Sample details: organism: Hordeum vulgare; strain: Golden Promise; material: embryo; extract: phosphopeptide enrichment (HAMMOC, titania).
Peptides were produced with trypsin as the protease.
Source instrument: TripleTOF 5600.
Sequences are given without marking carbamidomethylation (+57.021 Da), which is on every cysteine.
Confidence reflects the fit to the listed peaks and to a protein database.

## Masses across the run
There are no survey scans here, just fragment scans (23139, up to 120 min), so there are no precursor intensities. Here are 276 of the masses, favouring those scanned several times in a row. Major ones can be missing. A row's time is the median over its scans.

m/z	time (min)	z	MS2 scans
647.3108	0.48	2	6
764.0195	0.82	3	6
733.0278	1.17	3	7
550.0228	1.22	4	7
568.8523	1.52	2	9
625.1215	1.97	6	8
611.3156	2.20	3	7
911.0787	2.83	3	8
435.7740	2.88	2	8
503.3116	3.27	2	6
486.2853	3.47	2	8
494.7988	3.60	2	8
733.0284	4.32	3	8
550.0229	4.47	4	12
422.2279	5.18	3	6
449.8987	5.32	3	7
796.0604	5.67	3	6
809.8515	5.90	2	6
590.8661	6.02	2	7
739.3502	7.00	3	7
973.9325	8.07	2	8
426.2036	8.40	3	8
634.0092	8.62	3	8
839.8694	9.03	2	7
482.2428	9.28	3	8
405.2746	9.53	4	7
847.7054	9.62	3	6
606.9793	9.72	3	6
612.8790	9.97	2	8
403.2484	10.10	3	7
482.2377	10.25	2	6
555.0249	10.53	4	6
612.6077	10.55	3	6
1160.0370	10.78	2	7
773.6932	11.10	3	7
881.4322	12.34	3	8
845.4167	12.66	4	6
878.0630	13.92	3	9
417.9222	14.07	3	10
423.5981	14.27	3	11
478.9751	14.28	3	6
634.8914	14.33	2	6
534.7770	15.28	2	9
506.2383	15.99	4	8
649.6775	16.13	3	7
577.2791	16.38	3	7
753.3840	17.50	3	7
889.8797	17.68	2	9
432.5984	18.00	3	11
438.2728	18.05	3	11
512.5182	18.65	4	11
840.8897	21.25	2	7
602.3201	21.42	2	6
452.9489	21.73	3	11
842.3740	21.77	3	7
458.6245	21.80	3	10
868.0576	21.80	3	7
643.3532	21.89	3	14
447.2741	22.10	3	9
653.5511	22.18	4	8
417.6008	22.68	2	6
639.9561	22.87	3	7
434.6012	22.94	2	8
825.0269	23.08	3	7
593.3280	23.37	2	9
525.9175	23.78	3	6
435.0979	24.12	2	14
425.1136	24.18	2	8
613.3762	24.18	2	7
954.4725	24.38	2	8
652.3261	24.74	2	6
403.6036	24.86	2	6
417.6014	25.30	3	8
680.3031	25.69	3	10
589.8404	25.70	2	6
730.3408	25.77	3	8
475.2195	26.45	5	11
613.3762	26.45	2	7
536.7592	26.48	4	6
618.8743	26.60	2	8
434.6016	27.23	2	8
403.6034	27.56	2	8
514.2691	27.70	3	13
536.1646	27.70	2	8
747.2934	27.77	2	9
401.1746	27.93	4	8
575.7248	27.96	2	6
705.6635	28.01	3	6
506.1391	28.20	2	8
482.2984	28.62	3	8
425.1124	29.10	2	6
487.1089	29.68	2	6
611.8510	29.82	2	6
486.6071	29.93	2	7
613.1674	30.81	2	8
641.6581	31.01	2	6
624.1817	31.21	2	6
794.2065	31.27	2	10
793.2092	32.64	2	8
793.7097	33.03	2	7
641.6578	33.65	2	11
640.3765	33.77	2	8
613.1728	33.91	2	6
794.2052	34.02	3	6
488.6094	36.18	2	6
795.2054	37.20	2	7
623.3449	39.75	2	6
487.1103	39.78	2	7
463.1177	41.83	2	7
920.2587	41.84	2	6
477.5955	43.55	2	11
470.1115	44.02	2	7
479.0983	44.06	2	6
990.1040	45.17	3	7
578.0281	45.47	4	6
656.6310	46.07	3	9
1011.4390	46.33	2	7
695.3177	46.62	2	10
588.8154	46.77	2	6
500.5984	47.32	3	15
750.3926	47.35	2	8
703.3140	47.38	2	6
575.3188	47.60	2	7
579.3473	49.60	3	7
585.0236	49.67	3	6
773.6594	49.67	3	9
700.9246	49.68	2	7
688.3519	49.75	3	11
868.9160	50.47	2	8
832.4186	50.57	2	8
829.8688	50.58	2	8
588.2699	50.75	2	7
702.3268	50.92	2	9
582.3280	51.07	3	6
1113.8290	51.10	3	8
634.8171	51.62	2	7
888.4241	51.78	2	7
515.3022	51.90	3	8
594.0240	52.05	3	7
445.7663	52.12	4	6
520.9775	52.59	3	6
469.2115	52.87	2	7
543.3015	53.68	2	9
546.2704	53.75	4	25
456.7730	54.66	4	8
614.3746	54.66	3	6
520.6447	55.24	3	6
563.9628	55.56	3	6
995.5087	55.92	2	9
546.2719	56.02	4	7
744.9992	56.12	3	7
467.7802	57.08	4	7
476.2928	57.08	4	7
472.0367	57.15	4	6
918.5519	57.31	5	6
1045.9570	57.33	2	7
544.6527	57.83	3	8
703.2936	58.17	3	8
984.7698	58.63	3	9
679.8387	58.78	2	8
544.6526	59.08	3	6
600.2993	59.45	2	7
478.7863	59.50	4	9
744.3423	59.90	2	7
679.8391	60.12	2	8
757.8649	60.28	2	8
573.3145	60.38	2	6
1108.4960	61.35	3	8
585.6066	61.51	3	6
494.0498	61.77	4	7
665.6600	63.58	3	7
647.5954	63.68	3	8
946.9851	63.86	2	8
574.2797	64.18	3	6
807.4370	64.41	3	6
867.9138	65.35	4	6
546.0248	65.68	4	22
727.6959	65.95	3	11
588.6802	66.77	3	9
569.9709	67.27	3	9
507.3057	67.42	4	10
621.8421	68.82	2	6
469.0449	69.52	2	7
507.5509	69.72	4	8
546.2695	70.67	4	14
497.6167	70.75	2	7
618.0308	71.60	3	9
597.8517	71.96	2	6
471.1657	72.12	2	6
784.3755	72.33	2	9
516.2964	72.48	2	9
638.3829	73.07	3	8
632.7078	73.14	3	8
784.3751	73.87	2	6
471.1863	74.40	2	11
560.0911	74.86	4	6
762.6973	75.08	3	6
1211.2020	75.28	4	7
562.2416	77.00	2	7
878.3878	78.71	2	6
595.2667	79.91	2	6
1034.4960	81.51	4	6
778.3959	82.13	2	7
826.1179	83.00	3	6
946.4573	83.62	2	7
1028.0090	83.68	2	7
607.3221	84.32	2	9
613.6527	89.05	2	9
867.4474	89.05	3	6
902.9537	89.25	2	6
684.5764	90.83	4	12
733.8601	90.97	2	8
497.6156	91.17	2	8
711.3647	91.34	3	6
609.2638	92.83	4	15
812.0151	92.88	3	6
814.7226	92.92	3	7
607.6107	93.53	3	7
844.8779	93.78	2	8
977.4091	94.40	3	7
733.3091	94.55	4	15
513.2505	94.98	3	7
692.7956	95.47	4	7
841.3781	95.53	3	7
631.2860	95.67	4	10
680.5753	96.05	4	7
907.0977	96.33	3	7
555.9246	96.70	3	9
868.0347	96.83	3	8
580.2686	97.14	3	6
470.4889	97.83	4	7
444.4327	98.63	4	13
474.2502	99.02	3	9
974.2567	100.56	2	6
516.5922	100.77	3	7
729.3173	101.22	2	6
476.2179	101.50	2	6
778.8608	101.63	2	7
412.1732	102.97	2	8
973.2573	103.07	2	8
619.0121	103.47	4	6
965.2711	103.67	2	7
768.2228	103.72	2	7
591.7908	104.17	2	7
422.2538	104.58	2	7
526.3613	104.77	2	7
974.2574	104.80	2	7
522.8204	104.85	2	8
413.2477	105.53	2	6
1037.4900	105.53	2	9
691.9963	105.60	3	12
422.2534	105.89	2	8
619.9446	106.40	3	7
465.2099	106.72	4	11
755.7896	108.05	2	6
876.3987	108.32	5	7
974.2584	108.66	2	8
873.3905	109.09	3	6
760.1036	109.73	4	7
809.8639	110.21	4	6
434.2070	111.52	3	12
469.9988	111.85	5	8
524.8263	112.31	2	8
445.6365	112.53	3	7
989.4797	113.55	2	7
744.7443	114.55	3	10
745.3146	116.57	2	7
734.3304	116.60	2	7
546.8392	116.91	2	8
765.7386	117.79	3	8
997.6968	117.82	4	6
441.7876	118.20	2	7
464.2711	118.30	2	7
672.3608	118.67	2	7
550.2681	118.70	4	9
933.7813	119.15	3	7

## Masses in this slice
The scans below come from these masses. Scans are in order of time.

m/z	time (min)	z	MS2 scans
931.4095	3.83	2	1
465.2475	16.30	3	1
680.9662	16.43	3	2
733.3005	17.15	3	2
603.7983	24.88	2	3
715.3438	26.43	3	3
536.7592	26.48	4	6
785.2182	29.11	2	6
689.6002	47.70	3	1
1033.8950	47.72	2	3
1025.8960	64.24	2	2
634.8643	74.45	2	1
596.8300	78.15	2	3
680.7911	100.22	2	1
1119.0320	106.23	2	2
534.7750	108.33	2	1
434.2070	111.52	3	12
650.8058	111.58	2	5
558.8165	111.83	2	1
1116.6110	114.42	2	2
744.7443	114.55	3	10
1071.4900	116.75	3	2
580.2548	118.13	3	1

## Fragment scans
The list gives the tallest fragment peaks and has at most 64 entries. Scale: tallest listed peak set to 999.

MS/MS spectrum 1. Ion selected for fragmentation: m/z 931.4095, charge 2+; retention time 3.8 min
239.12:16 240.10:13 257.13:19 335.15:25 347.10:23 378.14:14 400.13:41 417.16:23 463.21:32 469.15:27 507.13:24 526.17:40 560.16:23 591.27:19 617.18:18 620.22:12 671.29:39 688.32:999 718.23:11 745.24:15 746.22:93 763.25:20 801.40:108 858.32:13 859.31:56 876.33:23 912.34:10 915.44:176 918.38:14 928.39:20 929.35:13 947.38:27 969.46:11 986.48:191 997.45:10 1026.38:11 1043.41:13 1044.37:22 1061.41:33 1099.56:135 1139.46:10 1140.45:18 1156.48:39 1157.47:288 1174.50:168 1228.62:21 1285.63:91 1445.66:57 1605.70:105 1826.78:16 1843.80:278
Ranked matches:
1. QQCCGELANIPQQCR - 99%
Matched peaks: 239.12: b2-H2O, 240.10: b2-NH3, 257.13: b2, 335.15: y2, 347.10: int. CGE, 400.13: b3-NH3, 417.16: b3, 463.21: y3, 507.13: int. CCGE, 560.16: b4-NH3, 591.27: y4, 617.18: b5-NH3, 671.29: y5-NH3, 688.32: y5, 745.24: b6-H2O, 746.22: b6-NH3, 763.25: b6, 801.40: y6, 858.32: b7-H2O, 859.31: b7-NH3, 876.33: b7, 915.44: y7, 929.35: b8-H2O, 947.38: b8, 969.46: y8-NH3, 986.48: y8, 1043.41: b9-H2O, 1044.37: b9-NH3, 1061.41: b9, 1099.56: y9, 1156.48: b10-H2O, 1157.47: b10-NH3, 1174.50: b10, 1228.62: y10, 1285.63: y11, 1445.66: y12, 1605.70: y13

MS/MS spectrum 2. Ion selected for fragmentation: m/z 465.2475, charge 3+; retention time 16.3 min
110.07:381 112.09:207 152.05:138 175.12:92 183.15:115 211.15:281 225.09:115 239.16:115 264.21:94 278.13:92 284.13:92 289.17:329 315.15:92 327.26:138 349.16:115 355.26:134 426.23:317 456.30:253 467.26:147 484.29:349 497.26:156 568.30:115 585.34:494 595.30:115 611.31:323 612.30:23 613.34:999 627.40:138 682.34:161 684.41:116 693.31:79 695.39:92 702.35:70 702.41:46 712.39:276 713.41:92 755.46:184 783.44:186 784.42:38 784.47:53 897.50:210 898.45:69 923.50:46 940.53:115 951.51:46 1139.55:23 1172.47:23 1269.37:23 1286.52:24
Ranked matches:
1. RVVEEVANAHGGR - 99%
Matched peaks: 110.07: Imm-H, 112.09: Imm-R-NH3, 175.12: y1, 289.17: y3, 327.26: a3, 426.23: y4, 456.30: a4, 467.26: b4-NH3, 484.29: b4, 497.26: y5, 585.34: a5, 611.31: y6, 613.34: b5, 682.34: y7, 684.41: a6, 695.39: b6-NH3, 712.39: b6, 783.44: b7, 897.50: b8, 951.51: b9-NH3

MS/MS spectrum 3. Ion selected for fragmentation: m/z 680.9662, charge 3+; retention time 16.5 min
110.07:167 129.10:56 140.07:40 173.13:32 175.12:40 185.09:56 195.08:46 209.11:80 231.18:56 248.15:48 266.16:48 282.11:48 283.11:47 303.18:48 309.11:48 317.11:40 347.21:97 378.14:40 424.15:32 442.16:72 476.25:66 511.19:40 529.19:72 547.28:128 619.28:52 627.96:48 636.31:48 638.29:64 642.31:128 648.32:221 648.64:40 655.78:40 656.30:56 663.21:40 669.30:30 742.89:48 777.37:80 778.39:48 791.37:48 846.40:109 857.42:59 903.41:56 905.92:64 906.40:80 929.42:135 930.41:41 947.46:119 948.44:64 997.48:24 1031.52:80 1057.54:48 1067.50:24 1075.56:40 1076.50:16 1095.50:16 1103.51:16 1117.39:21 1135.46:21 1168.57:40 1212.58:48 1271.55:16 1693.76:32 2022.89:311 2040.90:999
Ranked matches:
1. ETNDSLAHKTS(+79.97)ETAEATR - 80%
2. ETNDSLAHKT(+79.97)SETAEATR - 10%
3. ETNDS(+79.97)LAHKTSETAEATR - 5%
Matched peaks for the first candidate: 110.07: Imm-H, 175.12: y1, 347.21: y3, 442.16: b4-H2O, 476.25: y4, 529.19: b5-H2O, 547.28: y5, 648.32: y6, 777.37: y7, 791.37: y14++, 846.40: y8-H3PO4, 947.46: y9-H3PO4, 1075.56: y10-H3PO4, 1212.58: y11-H3PO4

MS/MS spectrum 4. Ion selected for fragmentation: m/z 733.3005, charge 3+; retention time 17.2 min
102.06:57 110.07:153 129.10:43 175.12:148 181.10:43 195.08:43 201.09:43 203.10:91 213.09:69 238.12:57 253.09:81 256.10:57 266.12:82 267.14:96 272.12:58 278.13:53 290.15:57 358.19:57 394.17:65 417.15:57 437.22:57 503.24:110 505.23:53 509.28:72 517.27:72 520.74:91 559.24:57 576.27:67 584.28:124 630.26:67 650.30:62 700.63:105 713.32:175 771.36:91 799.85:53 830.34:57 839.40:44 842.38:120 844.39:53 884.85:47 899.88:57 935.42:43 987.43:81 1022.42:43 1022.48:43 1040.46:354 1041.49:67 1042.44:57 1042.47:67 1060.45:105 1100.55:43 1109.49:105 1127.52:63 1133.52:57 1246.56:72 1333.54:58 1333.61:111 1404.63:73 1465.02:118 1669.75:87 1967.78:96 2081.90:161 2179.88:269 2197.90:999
Ranked matches:
1. ETAEAGHASHS(+79.97)PTEEFFDR - 80%
2. ETAEAGHAS(+79.97)HSPTEEFFDR - 20%
Matched peaks for the first candidate: 102.06: a1, 110.07: Imm-H, 175.12: y1, 213.09: b2-H2O, 290.15: y2, 437.22: y3, 520.74: y8++, 559.24: b6, 584.28: y4, 700.63: precursor-H3PO4+++, 713.32: y5, 799.85: y14-H3PO4++, 842.38: y6, 899.88: y16-H3PO4++, 935.42: y17-H3PO4++, 1022.48: y8-H2O, 1040.46: y8, 1060.45: b11-H3PO4, 1109.49: y9-H3PO4, 1246.56: y10-H3PO4, 1404.63: y12-H3PO4, 1669.75: y15-H3PO4, 1967.78: y17, 2197.90: precursor

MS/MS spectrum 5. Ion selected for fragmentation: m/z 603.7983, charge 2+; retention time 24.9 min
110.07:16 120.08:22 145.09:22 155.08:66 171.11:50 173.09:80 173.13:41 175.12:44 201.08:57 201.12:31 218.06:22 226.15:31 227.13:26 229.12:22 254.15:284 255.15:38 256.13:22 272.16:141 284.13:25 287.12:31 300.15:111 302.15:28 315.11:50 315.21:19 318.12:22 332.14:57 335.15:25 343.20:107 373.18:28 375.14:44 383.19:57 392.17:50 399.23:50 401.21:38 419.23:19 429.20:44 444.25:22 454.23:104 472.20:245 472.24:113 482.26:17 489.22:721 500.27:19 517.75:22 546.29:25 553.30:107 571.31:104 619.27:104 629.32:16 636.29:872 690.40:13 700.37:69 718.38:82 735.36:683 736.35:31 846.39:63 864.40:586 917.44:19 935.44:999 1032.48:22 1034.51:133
Ranked matches:
1. ATVAEVFPGCR - 99%
Matched peaks: 120.08: Imm-F, 155.08: b2-H2O, 171.11: int. VA, 173.09: b2, 175.12: y1, 201.12: int. TV, 218.06: int. GC, 254.15: b3-H2O, 272.16: b3, 302.15: int. FPG, 315.11: int. PGC, 335.15: y2, 343.20: b4, 375.14: y3-NH3, 392.17: y3, 399.23: int. VAEV, 444.25: a5, 454.23: b5-H2O, 472.20: y4-NH3, 472.24: b5, 489.22: y4, 517.75: y9++, 553.30: b6-H2O, 571.31: b6, 619.27: y5-NH3, 636.29: y5, 700.37: b7-H2O, 718.38: b7, 735.36: y6, 846.39: y7-H2O, 864.40: y7, 935.44: y8, 1032.48: b10, 1034.51: y9

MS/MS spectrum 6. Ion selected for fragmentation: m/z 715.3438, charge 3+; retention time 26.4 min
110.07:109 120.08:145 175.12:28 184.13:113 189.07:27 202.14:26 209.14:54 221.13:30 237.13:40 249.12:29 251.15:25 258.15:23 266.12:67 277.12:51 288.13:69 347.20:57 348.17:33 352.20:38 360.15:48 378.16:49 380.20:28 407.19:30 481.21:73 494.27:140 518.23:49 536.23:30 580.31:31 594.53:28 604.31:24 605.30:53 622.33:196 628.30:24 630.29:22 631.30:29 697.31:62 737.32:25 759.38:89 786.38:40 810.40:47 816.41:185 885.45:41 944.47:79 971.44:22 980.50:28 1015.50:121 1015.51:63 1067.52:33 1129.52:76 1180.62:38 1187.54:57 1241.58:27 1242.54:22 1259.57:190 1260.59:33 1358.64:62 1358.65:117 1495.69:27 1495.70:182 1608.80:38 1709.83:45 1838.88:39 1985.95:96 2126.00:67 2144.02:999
Ranked matches:
1. GTFETIHVEDAQGHQFATR - 99%
Matched peaks: 110.07: Imm-H, 120.08: Imm-F, 221.13: int. TF-CO, 237.13: int. HV, 249.12: int. TF, 251.15: int. IH, 277.12: int. FE, 288.13: b3-H2O, 347.20: y3, 352.20: int. TIH, 360.15: int. TFE-H2O, 378.16: int. TFE, 380.20: y6++, 494.27: y4, 518.23: b5-H2O, 536.23: b5, 604.31: y5-H2O, 605.30: y5-NH3, 622.33: y5, 630.29: y11++, 631.30: b6-H2O, 759.38: y6, 786.38: b7, 816.41: y7, 885.45: b8, 944.47: y8, 1015.51: y9, 1129.52: b10, 1241.58: y11-H2O, 1242.54: y11-NH3, 1259.57: y11, 1358.65: y12, 1495.70: y13, 1608.80: y14, 1709.83: y15, 1838.88: y16, 1985.95: y17, 2144.02: precursor

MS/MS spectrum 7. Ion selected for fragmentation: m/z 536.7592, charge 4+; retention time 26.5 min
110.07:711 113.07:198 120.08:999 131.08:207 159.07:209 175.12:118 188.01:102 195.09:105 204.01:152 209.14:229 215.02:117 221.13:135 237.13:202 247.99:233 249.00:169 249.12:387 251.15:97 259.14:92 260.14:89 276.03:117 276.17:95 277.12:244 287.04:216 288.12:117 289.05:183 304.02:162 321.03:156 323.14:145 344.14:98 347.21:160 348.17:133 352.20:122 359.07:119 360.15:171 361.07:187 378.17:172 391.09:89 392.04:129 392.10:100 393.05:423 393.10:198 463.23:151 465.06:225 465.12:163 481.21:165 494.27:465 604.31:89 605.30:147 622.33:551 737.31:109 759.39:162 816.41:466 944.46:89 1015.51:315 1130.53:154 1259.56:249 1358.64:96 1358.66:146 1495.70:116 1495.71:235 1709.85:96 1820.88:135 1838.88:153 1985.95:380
Same neutral mass as scan 6, at another charge and at about the same time. Recurring here: that scan's y8, y9, y11, y12, y13, y15, y16 and y17.
Ranked matches:
1. GTFETIHVEDAQGHQFATR - 99%
Matched peaks: 110.07: Imm-H, 120.08: Imm-F, 131.08: a2, 159.07: b2, 175.12: y1, 209.14: int. HV-CO, 221.13: int. TF-CO, 237.13: int. HV, 249.12: int. TF, 259.14: y2-NH3, 276.17: y2, 277.12: int. FE, 344.14: int. VED, 347.21: y3, 352.20: int. TIH, 360.15: int. TFE-H2O, 378.17: int. TFE, 481.21: int. HVED, 494.27: y4, 604.31: y5-H2O, 605.30: y5-NH3, 622.33: y5, 759.39: y6, 816.41: y7, 944.46: y8, 1015.51: y9, 1130.53: y10, 1259.56: y11, 1358.64: y12, 1495.70: y13, 1709.85: y15, 1820.88: y16-H2O, 1838.88: y16, 1985.95: y17

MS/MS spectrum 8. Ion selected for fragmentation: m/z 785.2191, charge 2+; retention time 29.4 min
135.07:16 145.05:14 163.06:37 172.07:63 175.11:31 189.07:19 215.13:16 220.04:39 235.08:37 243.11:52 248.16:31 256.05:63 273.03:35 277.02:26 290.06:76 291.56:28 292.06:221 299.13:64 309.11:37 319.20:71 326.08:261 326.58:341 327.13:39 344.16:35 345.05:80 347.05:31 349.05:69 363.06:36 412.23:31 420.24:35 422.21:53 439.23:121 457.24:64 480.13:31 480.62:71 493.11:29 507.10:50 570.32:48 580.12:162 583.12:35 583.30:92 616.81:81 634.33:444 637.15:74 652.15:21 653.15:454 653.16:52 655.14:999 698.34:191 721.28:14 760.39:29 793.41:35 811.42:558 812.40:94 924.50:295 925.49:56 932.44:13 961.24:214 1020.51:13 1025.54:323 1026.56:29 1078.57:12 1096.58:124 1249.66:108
Ranked matches: no reliable match

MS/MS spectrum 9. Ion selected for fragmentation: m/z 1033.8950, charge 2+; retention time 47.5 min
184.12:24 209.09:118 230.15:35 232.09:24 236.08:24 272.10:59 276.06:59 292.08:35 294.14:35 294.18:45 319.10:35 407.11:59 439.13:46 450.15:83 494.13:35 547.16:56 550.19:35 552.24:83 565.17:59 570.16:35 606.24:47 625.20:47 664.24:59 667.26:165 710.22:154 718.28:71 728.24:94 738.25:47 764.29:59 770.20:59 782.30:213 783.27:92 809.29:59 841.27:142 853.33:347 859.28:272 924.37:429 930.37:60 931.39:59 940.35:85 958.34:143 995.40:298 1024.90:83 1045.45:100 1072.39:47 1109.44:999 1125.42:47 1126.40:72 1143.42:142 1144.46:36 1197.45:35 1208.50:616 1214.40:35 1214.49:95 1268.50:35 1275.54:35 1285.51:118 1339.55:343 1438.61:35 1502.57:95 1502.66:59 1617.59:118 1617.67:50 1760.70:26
Ranked matches:
1. ASMCDYMVNAAADDEEM(+15.99)K - 99%
Matched peaks: 230.15: y2-CH4SO, 276.06: int. CD, 292.08: int. MC, 294.14: y2, 407.11: int. MCD, 439.13: int. CDY, 450.15: b4, 547.16: b5-H2O, 552.24: y4, 565.17: b5, 667.26: y5, 710.22: b6-H2O, 728.24: b6, 764.29: y6-H2O, 782.30: y6, 841.27: b7-H2O, 853.33: y7, 859.28: b7, 924.37: y8, 940.35: b8-H2O, 958.34: b8, 995.40: y9, 1024.90: precursor-H2O++, 1072.39: b9, 1109.44: y10, 1125.42: b10-H2O, 1126.40: b10-NH3, 1143.42: b10, 1197.45: b11-NH3, 1208.50: y11, 1214.49: b11, 1285.51: b12, 1339.55: y12, 1438.61: y13-CH4SO, 1617.67: y14

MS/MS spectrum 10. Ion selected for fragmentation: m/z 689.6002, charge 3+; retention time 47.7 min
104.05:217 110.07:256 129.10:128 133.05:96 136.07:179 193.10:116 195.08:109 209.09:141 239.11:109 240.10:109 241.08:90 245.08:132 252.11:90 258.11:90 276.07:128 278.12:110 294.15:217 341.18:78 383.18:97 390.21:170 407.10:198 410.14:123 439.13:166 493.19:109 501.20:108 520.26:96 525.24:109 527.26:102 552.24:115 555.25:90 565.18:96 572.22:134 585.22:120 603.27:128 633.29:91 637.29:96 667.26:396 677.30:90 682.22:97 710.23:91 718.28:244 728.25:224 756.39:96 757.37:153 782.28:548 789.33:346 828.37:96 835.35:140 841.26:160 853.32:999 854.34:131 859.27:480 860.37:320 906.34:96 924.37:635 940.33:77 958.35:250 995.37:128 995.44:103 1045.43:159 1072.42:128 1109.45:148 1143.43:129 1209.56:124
The same neutral mass as scan 9, at another charge and at about the same time. Recurring here: scan 9's b10, y2, y4, y5, y6, y7, y8 and y10.
Ranked matches:
1. ASMCDYMVNAAADDEEM(+15.99)K - 99%
Matched peaks: 104.05: Imm-M, 129.10: y1-H2O, 136.07: Imm-Y, 294.15: y2, 407.10: int. MCD, 410.14: int. DYM, 439.13: int. CDY, 552.24: y4, 565.18: b5, 667.26: y5, 710.23: b6-H2O, 782.28: y6, 841.26: b7-H2O, 853.32: y7, 859.27: b7, 860.37: y8-CH4SO, 906.34: y8-H2O, 924.37: y8, 940.33: b8-H2O, 958.35: b8, 1109.45: y10, 1143.43: b10

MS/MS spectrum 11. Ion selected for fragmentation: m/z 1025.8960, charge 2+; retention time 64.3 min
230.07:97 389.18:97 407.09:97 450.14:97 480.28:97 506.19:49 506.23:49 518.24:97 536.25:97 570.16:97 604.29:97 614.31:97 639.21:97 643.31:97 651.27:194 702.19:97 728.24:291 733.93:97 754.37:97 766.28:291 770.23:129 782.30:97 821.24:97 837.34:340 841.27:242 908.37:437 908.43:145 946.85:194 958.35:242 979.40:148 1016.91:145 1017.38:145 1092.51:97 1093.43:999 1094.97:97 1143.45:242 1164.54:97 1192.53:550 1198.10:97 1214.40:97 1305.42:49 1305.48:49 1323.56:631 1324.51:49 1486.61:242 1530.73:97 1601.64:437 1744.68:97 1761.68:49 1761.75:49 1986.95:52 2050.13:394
Relative to scan 9, the neutral mass is about 16.00 Da lighter. Recurring here: scan 9's b4, b6 and b8. Shifted by that mass: scan 9's y5 to 651.27, y7 to 837.34, y8 to 908.37, y9 to 979.40, y10 to 1093.43.
Ranked matches:
1. ASMCDYMVNAAADDEEMK - 99%
Matched peaks: 389.18: y3-H2O, 450.14: b4, 651.27: y5, 728.24: b6, 766.28: y6, 837.34: y7, 841.27: b7-H2O, 908.37: y8, 946.85: y16++, 958.35: b8, 979.40: y9, 1016.91: precursor-H2O++, 1017.38: precursor-NH3++, 1093.43: y10, 1192.53: y11, 1323.56: y12, 1486.61: y13, 1601.64: y14, 1744.68: y15-NH3, 1761.68: y15

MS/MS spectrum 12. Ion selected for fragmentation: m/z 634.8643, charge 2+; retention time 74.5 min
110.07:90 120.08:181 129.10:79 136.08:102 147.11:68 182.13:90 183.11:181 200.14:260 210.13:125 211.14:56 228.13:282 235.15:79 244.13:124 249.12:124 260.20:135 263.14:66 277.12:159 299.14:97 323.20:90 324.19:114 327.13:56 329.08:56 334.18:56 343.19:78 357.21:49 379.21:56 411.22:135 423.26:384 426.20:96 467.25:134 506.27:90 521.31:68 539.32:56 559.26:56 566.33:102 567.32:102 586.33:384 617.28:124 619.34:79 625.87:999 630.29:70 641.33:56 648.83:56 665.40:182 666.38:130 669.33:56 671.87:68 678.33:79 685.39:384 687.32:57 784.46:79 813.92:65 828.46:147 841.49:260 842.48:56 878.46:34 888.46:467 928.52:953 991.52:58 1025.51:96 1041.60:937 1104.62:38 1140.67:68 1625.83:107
Ranked matches:
1. QVISGVVYYLK - 99%
Matched peaks: 129.10: y1-H2O, 136.08: Imm-Y, 147.11: y1, 200.14: a2, 210.13: b2-H2O, 228.13: b2, 244.13: int. SGV, 260.20: y2, 299.14: int. YY-CO, 323.20: b3-H2O, 324.19: b3-NH3, 327.13: int. YY, 343.19: y5++, 411.22: b4-NH3, 423.26: y3, 426.20: int. VYY, 467.25: b5-H2O, 521.31: y9++, 566.33: b6-H2O, 567.32: b6-NH3, 586.33: y4, 625.87: precursor-H2O++, 665.40: b7-H2O, 666.38: b7-NH3, 685.39: y5, 784.46: y6, 828.46: b8-H2O, 841.49: y7, 928.52: y8, 991.52: b9-H2O, 1041.60: y9, 1104.62: b10-H2O, 1140.67: y10

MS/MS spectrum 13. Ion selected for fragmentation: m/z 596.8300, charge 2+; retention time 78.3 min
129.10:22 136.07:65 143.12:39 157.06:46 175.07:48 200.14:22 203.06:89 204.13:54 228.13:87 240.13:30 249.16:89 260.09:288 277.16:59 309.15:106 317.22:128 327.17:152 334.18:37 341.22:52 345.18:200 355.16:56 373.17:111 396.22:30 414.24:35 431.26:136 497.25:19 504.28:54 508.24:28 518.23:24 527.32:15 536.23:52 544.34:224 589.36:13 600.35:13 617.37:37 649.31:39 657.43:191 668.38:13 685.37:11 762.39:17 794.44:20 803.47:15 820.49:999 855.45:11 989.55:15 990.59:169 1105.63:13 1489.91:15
Ranked matches:
1. SDGIYIINLGK - 99%
Matched peaks: 129.10: y1-H2O, 175.07: a2, 203.06: b2, 204.13: y2, 228.13: int. IN, 260.09: b3, 317.22: y3, 341.22: int. IIN, 355.16: b4-H2O, 373.17: b4, 414.24: y4-NH3, 431.26: y4, 504.28: int. YIIN, 508.24: a5, 518.23: b5-H2O, 527.32: y5-NH3, 536.23: b5, 544.34: y5, 649.31: b6, 657.43: y6, 762.39: b7, 803.47: y7-NH3, 820.49: y7, 990.59: y9, 1105.63: y10

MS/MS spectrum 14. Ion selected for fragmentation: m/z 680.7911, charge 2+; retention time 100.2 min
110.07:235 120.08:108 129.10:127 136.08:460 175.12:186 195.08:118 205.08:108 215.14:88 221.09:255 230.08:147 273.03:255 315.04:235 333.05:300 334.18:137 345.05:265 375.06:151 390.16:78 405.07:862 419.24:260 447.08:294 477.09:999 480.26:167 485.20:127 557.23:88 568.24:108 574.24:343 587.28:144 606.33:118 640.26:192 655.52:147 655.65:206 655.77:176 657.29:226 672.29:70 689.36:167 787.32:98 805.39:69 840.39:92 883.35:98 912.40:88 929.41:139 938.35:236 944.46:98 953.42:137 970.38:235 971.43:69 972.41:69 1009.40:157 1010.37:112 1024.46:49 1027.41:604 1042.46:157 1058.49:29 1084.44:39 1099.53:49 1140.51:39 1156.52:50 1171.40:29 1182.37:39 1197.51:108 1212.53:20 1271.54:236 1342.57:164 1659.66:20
Ranked matches:
1. YGIGSKT(+79.97)PSANDA - 98%
Matched peaks: 136.08: Imm-Y, 205.08: y2, 221.09: b2, 334.18: b3, 390.16: y4, 557.23: y6-NH3, 574.24: y6, 587.28: b12-H3PO4++, 606.33: b6, 657.29: y7-H3PO4, 672.29: precursor-NH3++, 689.36: b7-H3PO4, 883.35: y8, 953.42: b9-H2O, 970.38: y9, 971.43: b9, 1009.40: y10-H2O, 1010.37: y10-NH3, 1024.46: b10-H2O, 1027.41: y10, 1042.46: b10, 1099.53: y12-H3PO4, 1140.51: y11, 1156.52: b11, 1197.51: y12, 1271.54: b12

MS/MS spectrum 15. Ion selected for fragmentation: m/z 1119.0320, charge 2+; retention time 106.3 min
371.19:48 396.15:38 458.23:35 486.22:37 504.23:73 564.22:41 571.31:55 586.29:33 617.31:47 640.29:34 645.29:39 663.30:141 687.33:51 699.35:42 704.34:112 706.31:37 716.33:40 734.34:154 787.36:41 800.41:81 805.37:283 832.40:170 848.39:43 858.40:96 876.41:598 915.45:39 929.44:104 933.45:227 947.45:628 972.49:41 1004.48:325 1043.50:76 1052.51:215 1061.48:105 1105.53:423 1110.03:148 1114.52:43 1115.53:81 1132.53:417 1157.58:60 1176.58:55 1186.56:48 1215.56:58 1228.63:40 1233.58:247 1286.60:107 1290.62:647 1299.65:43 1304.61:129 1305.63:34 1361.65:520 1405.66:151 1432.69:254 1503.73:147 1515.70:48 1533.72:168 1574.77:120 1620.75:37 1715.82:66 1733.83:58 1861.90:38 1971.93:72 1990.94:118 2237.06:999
Ranked matches:
1. FTAEDVAAAAGGATATGASLQEID - 99%
Matched peaks: 371.19: int. LQE, 458.23: int. SLQE, 486.22: y4-H2O, 504.23: y4, 564.22: b5, 617.31: y5, 645.29: b6-H2O, 663.30: b6, 687.33: y6-NH3, 704.34: y6, 716.33: b7-H2O, 734.34: b7, 787.36: b8-H2O, 805.37: b8, 832.40: y8, 858.40: b9-H2O, 876.41: b9, 915.45: y9-H2O, 929.44: b10-H2O, 933.45: y9, 947.45: b10, 1004.48: b11, 1061.48: b12, 1105.53: y11, 1110.03: precursor-H2O++, 1114.52: b13-H2O, 1132.53: b13, 1176.58: y12, 1215.56: b14-H2O, 1233.58: b14, 1286.60: b15-H2O, 1290.62: y14, 1304.61: b15, 1361.65: y15, 1405.66: b16, 1432.69: y16, 1503.73: y17, 1515.70: b18-H2O, 1533.72: b18, 1574.77: y18, 1620.75: b19, 1715.82: b20-H2O, 1733.83: b20, 1861.90: b21, 1971.93: y22-NH3, 1990.94: b22, 2237.06: precursor

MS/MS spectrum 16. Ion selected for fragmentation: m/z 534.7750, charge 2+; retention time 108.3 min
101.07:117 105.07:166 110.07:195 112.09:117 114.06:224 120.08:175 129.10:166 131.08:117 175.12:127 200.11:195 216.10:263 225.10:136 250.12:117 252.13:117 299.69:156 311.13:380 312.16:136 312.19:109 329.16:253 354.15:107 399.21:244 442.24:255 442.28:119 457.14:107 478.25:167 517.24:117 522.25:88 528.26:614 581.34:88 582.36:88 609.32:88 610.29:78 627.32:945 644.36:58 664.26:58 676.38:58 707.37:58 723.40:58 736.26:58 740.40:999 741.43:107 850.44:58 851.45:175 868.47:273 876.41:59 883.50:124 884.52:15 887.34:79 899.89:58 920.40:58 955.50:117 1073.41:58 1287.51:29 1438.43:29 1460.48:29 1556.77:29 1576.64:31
Ranked matches:
1. (+42.01)-ASQLVESHR - 99%
Matched peaks: 110.07: Imm-H, 112.09: Imm-R-NH3, 114.06: b1, 175.12: y1, 216.10: int. SQ, 311.13: b3-H2O, 399.21: y3, 442.24: b4, 478.25: y8++, 528.26: y4, 609.32: y5-H2O, 610.29: y5-NH3, 627.32: y5, 740.40: y6, 850.44: y7-H2O, 851.45: y7-NH3, 868.47: y7, 876.41: b8-H2O, 955.50: y8

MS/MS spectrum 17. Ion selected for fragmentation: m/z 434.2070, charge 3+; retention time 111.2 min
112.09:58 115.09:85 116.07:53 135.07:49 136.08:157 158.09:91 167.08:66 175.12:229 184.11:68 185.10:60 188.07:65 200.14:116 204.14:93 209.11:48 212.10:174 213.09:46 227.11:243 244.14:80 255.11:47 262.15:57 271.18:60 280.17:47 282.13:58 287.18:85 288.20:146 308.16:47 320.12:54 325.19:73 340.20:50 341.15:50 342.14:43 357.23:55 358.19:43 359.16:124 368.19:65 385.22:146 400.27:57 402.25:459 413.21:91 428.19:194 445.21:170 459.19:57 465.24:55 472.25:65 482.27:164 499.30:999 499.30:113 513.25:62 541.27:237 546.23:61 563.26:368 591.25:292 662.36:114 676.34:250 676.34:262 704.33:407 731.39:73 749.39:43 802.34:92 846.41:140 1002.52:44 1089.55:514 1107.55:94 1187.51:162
Ranked matches:
1. ISRDS(+79.97)YPNLR - 95%
Matched peaks: 112.09: Imm-R-NH3, 136.08: Imm-Y, 158.09: y1-NH3, 175.12: y1, 184.11: int. PN-CO, 212.10: int. PN, 244.14: int. SR, 271.18: y2-NH3, 288.20: y2, 320.12: b5++, 325.19: int. PNL, 340.20: b3-NH3, 357.23: b3, 359.16: int. SRD, 385.22: y3-NH3, 402.25: y3, 472.25: b4, 482.27: y4-NH3, 499.30: y4, 541.27: b5-H3PO4, 662.36: y5, 704.33: b6-H3PO4, 731.39: y6-H3PO4, 846.41: y7-H3PO4, 1002.52: y8-H3PO4, 1089.55: y9-H3PO4, 1187.51: y9

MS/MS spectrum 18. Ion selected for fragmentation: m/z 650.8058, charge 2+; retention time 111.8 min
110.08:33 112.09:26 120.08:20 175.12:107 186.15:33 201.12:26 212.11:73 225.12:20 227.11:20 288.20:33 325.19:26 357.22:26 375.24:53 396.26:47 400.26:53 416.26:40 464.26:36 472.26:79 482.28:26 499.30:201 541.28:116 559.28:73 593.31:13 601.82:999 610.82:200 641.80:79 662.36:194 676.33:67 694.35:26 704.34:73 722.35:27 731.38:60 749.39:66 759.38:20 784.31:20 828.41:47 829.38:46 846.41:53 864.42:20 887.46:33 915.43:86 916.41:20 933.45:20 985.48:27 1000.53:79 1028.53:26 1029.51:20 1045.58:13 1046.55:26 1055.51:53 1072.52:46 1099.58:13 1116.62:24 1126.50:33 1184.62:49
The same neutral mass as scan 17, in a different charge state. Recurring here: scan 17's b3, b4, y1, y2, y4 and y5.
Ranked matches:
1. ISRDS(+79.97)YPNLR - 90%
2. IS(+79.97)RDSYPNLR - 10%
Matched peaks for the first candidate: 112.09: Imm-R-NH3, 175.12: y1, 201.12: b2, 288.20: y2, 357.22: b3, 472.26: b4, 482.28: y4-NH3, 499.30: y4, 541.28: b5-H3PO4, 601.82: precursor-H3PO4++, 641.80: precursor-H2O++, 662.36: y5, 704.34: b6-H3PO4, 731.38: y6-H3PO4, 784.31: b6-H2O, 846.41: y7-H3PO4, 915.43: b8-H3PO4, 1028.53: b9-H3PO4, 1126.50: b9

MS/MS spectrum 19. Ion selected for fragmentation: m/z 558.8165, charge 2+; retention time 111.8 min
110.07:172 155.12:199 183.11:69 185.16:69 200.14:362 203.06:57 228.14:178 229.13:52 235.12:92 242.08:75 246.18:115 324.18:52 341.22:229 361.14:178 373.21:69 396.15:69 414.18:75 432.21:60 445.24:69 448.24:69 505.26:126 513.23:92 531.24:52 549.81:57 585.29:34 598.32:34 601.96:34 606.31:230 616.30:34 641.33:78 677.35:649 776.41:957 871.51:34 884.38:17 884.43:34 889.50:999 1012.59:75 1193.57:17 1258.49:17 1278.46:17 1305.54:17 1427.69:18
Ranked matches:
1. NIIVATGSDVK - 99%
Matched peaks: 200.14: a2, 228.14: b2, 246.18: y2, 341.22: b3, 448.24: y4, 505.26: y5, 549.81: precursor-H2O++, 606.31: y6, 677.35: y7, 776.41: y8, 889.50: y9

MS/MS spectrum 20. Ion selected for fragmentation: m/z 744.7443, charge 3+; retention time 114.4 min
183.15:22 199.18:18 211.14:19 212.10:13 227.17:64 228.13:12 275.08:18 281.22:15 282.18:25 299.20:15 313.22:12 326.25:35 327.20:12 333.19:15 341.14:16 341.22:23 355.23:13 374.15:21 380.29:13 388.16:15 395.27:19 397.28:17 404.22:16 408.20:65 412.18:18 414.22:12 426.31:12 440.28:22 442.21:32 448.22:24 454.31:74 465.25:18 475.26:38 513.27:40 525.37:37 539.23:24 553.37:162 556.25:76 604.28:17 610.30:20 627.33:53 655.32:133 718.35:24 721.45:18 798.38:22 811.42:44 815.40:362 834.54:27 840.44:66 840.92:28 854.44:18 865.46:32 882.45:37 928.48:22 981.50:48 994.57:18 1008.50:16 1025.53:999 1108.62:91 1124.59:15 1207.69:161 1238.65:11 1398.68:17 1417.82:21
Ranked matches:
1. LLVAGVPALCNVPIPNEAAGTR - 99%
Matched peaks: 183.15: int. PI-CO, 199.18: a2, 211.14: int. PI, 227.17: b2, 228.13: int. VAG, 275.08: int. CN, 282.18: int. PAL, 326.25: b3, 333.19: y3, 341.14: int. PNE, 341.22: int. LVAG, 374.15: int. CNV, 388.16: int. LCN, 397.28: b4, 404.22: y4, 408.20: y8++, 426.31: a5, 442.21: int. PALC, 454.31: b5, 475.26: y5, 513.27: y10++, 525.37: a6, 553.37: b6, 556.25: int. PALCN, 655.32: int. PALCNV, 718.35: y7, 721.45: b8, 798.38: y8-NH3, 815.40: y8, 834.54: b9, 840.44: y16++, 928.48: y9, 994.57: b10, 1008.50: y10-NH3, 1025.53: y10, 1108.62: b11, 1124.59: y11, 1207.69: b12, 1238.65: y12, 1398.68: y13, 1417.82: b14

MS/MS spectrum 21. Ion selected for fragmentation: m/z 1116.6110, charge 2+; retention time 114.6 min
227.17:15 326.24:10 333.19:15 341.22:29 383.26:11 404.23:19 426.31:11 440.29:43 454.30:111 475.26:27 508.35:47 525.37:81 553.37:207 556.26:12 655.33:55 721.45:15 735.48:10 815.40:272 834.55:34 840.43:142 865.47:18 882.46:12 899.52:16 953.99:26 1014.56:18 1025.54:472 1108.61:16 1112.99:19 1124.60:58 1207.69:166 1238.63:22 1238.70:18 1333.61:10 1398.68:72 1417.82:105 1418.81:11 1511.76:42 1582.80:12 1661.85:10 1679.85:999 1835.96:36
Same neutral mass as scan 20, at another charge and at about the same time. Shared peaks include that scan's y4, y5, y8, y10, y11, y12, y13 and y16++.
Ranked matches:
1. LLVAGVPALCNVPIPNEAAGTR - 99%
Matched peaks: 227.17: b2, 326.24: b3, 333.19: y3, 341.22: int. LVAG, 404.23: y4, 426.31: a5, 454.30: b5, 475.26: y5, 525.37: a6, 553.37: b6, 655.33: int. PALCNV, 721.45: b8, 815.40: y8, 834.55: b9, 840.43: y16++, 953.99: y19++, 1025.54: y10, 1108.61: b11, 1124.60: y11, 1207.69: b12, 1238.63: y12, 1398.68: y13, 1417.82: b14, 1511.76: y14, 1582.80: y15, 1661.85: y16-H2O, 1679.85: y16, 1835.96: y18

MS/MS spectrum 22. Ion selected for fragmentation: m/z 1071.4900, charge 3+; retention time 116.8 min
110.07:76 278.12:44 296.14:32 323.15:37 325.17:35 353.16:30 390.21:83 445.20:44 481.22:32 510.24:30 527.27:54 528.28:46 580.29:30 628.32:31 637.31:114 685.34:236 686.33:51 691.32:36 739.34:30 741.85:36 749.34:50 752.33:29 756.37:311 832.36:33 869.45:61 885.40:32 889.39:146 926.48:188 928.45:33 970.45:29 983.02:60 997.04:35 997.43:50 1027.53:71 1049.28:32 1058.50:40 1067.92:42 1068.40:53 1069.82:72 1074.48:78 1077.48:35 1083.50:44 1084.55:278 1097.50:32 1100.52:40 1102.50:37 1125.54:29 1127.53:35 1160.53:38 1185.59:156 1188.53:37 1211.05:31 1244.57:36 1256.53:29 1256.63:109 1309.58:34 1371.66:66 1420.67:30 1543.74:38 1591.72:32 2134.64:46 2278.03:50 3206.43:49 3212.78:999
Ranked matches: no confident match

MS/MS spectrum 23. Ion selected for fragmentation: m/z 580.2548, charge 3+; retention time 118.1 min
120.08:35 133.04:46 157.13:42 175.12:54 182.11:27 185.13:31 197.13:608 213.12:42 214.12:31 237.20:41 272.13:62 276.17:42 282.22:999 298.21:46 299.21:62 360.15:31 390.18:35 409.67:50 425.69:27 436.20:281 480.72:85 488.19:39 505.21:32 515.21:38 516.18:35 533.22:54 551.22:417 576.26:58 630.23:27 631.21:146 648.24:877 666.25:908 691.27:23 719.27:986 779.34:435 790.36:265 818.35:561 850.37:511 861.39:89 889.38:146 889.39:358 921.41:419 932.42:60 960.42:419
Ranked matches:
1. RDCTDAVAAIDDCTR - 99%
Matched peaks: 133.04: Imm-C(cam), 175.12: y1, 272.13: b2, 276.17: y2, 360.15: b6++, 390.18: y6++, 409.67: b7++, 425.69: y7++, 436.20: y3, 480.72: b9++, 505.21: a4, 515.21: b4-H2O, 516.18: b4-NH3, 533.22: b4, 551.22: y4, 630.23: b5-H2O, 631.21: b5-NH3, 648.24: b5, 666.25: y5, 719.27: b6, 779.34: y6, 818.35: b7, 850.37: y7, 861.39: a8, 889.38: b8, 921.41: y8, 932.42: a9, 960.42: b9

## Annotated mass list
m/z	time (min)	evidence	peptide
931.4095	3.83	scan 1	QQCCGELANIPQQCR
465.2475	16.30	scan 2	RVVEEVANAHGGR
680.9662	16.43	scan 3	ETNDSLAHKTS(+79.97)ETAEATR (site uncertain)
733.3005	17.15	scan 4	ETAEAGHASHS(+79.97)PTEEFFDR (site uncertain)
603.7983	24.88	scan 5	ATVAEVFPGCR
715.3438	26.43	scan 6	GTFETIHVEDAQGHQFATR
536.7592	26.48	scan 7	GTFETIHVEDAQGHQFATR
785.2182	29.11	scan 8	not assigned
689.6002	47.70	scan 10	ASMCDYMVNAAADDEEM(+15.99)K
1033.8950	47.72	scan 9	ASMCDYMVNAAADDEEM(+15.99)K
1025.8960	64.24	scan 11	ASMCDYMVNAAADDEEMK
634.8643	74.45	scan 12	QVISGVVYYLK
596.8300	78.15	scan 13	SDGIYIINLGK
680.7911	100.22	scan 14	YGIGSKT(+79.97)PSANDA
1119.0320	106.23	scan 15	FTAEDVAAAAGGATATGASLQEID
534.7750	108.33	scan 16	(+42.01)-ASQLVESHR
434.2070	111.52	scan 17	ISRDS(+79.97)YPNLR
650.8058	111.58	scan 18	ISRDS(+79.97)YPNLR (site uncertain)
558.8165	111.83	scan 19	NIIVATGSDVK
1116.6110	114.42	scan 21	LLVAGVPALCNVPIPNEAAGTR
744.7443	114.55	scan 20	LLVAGVPALCNVPIPNEAAGTR
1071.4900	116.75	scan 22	not assigned
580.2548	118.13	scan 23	RDCTDAVAAIDDCTR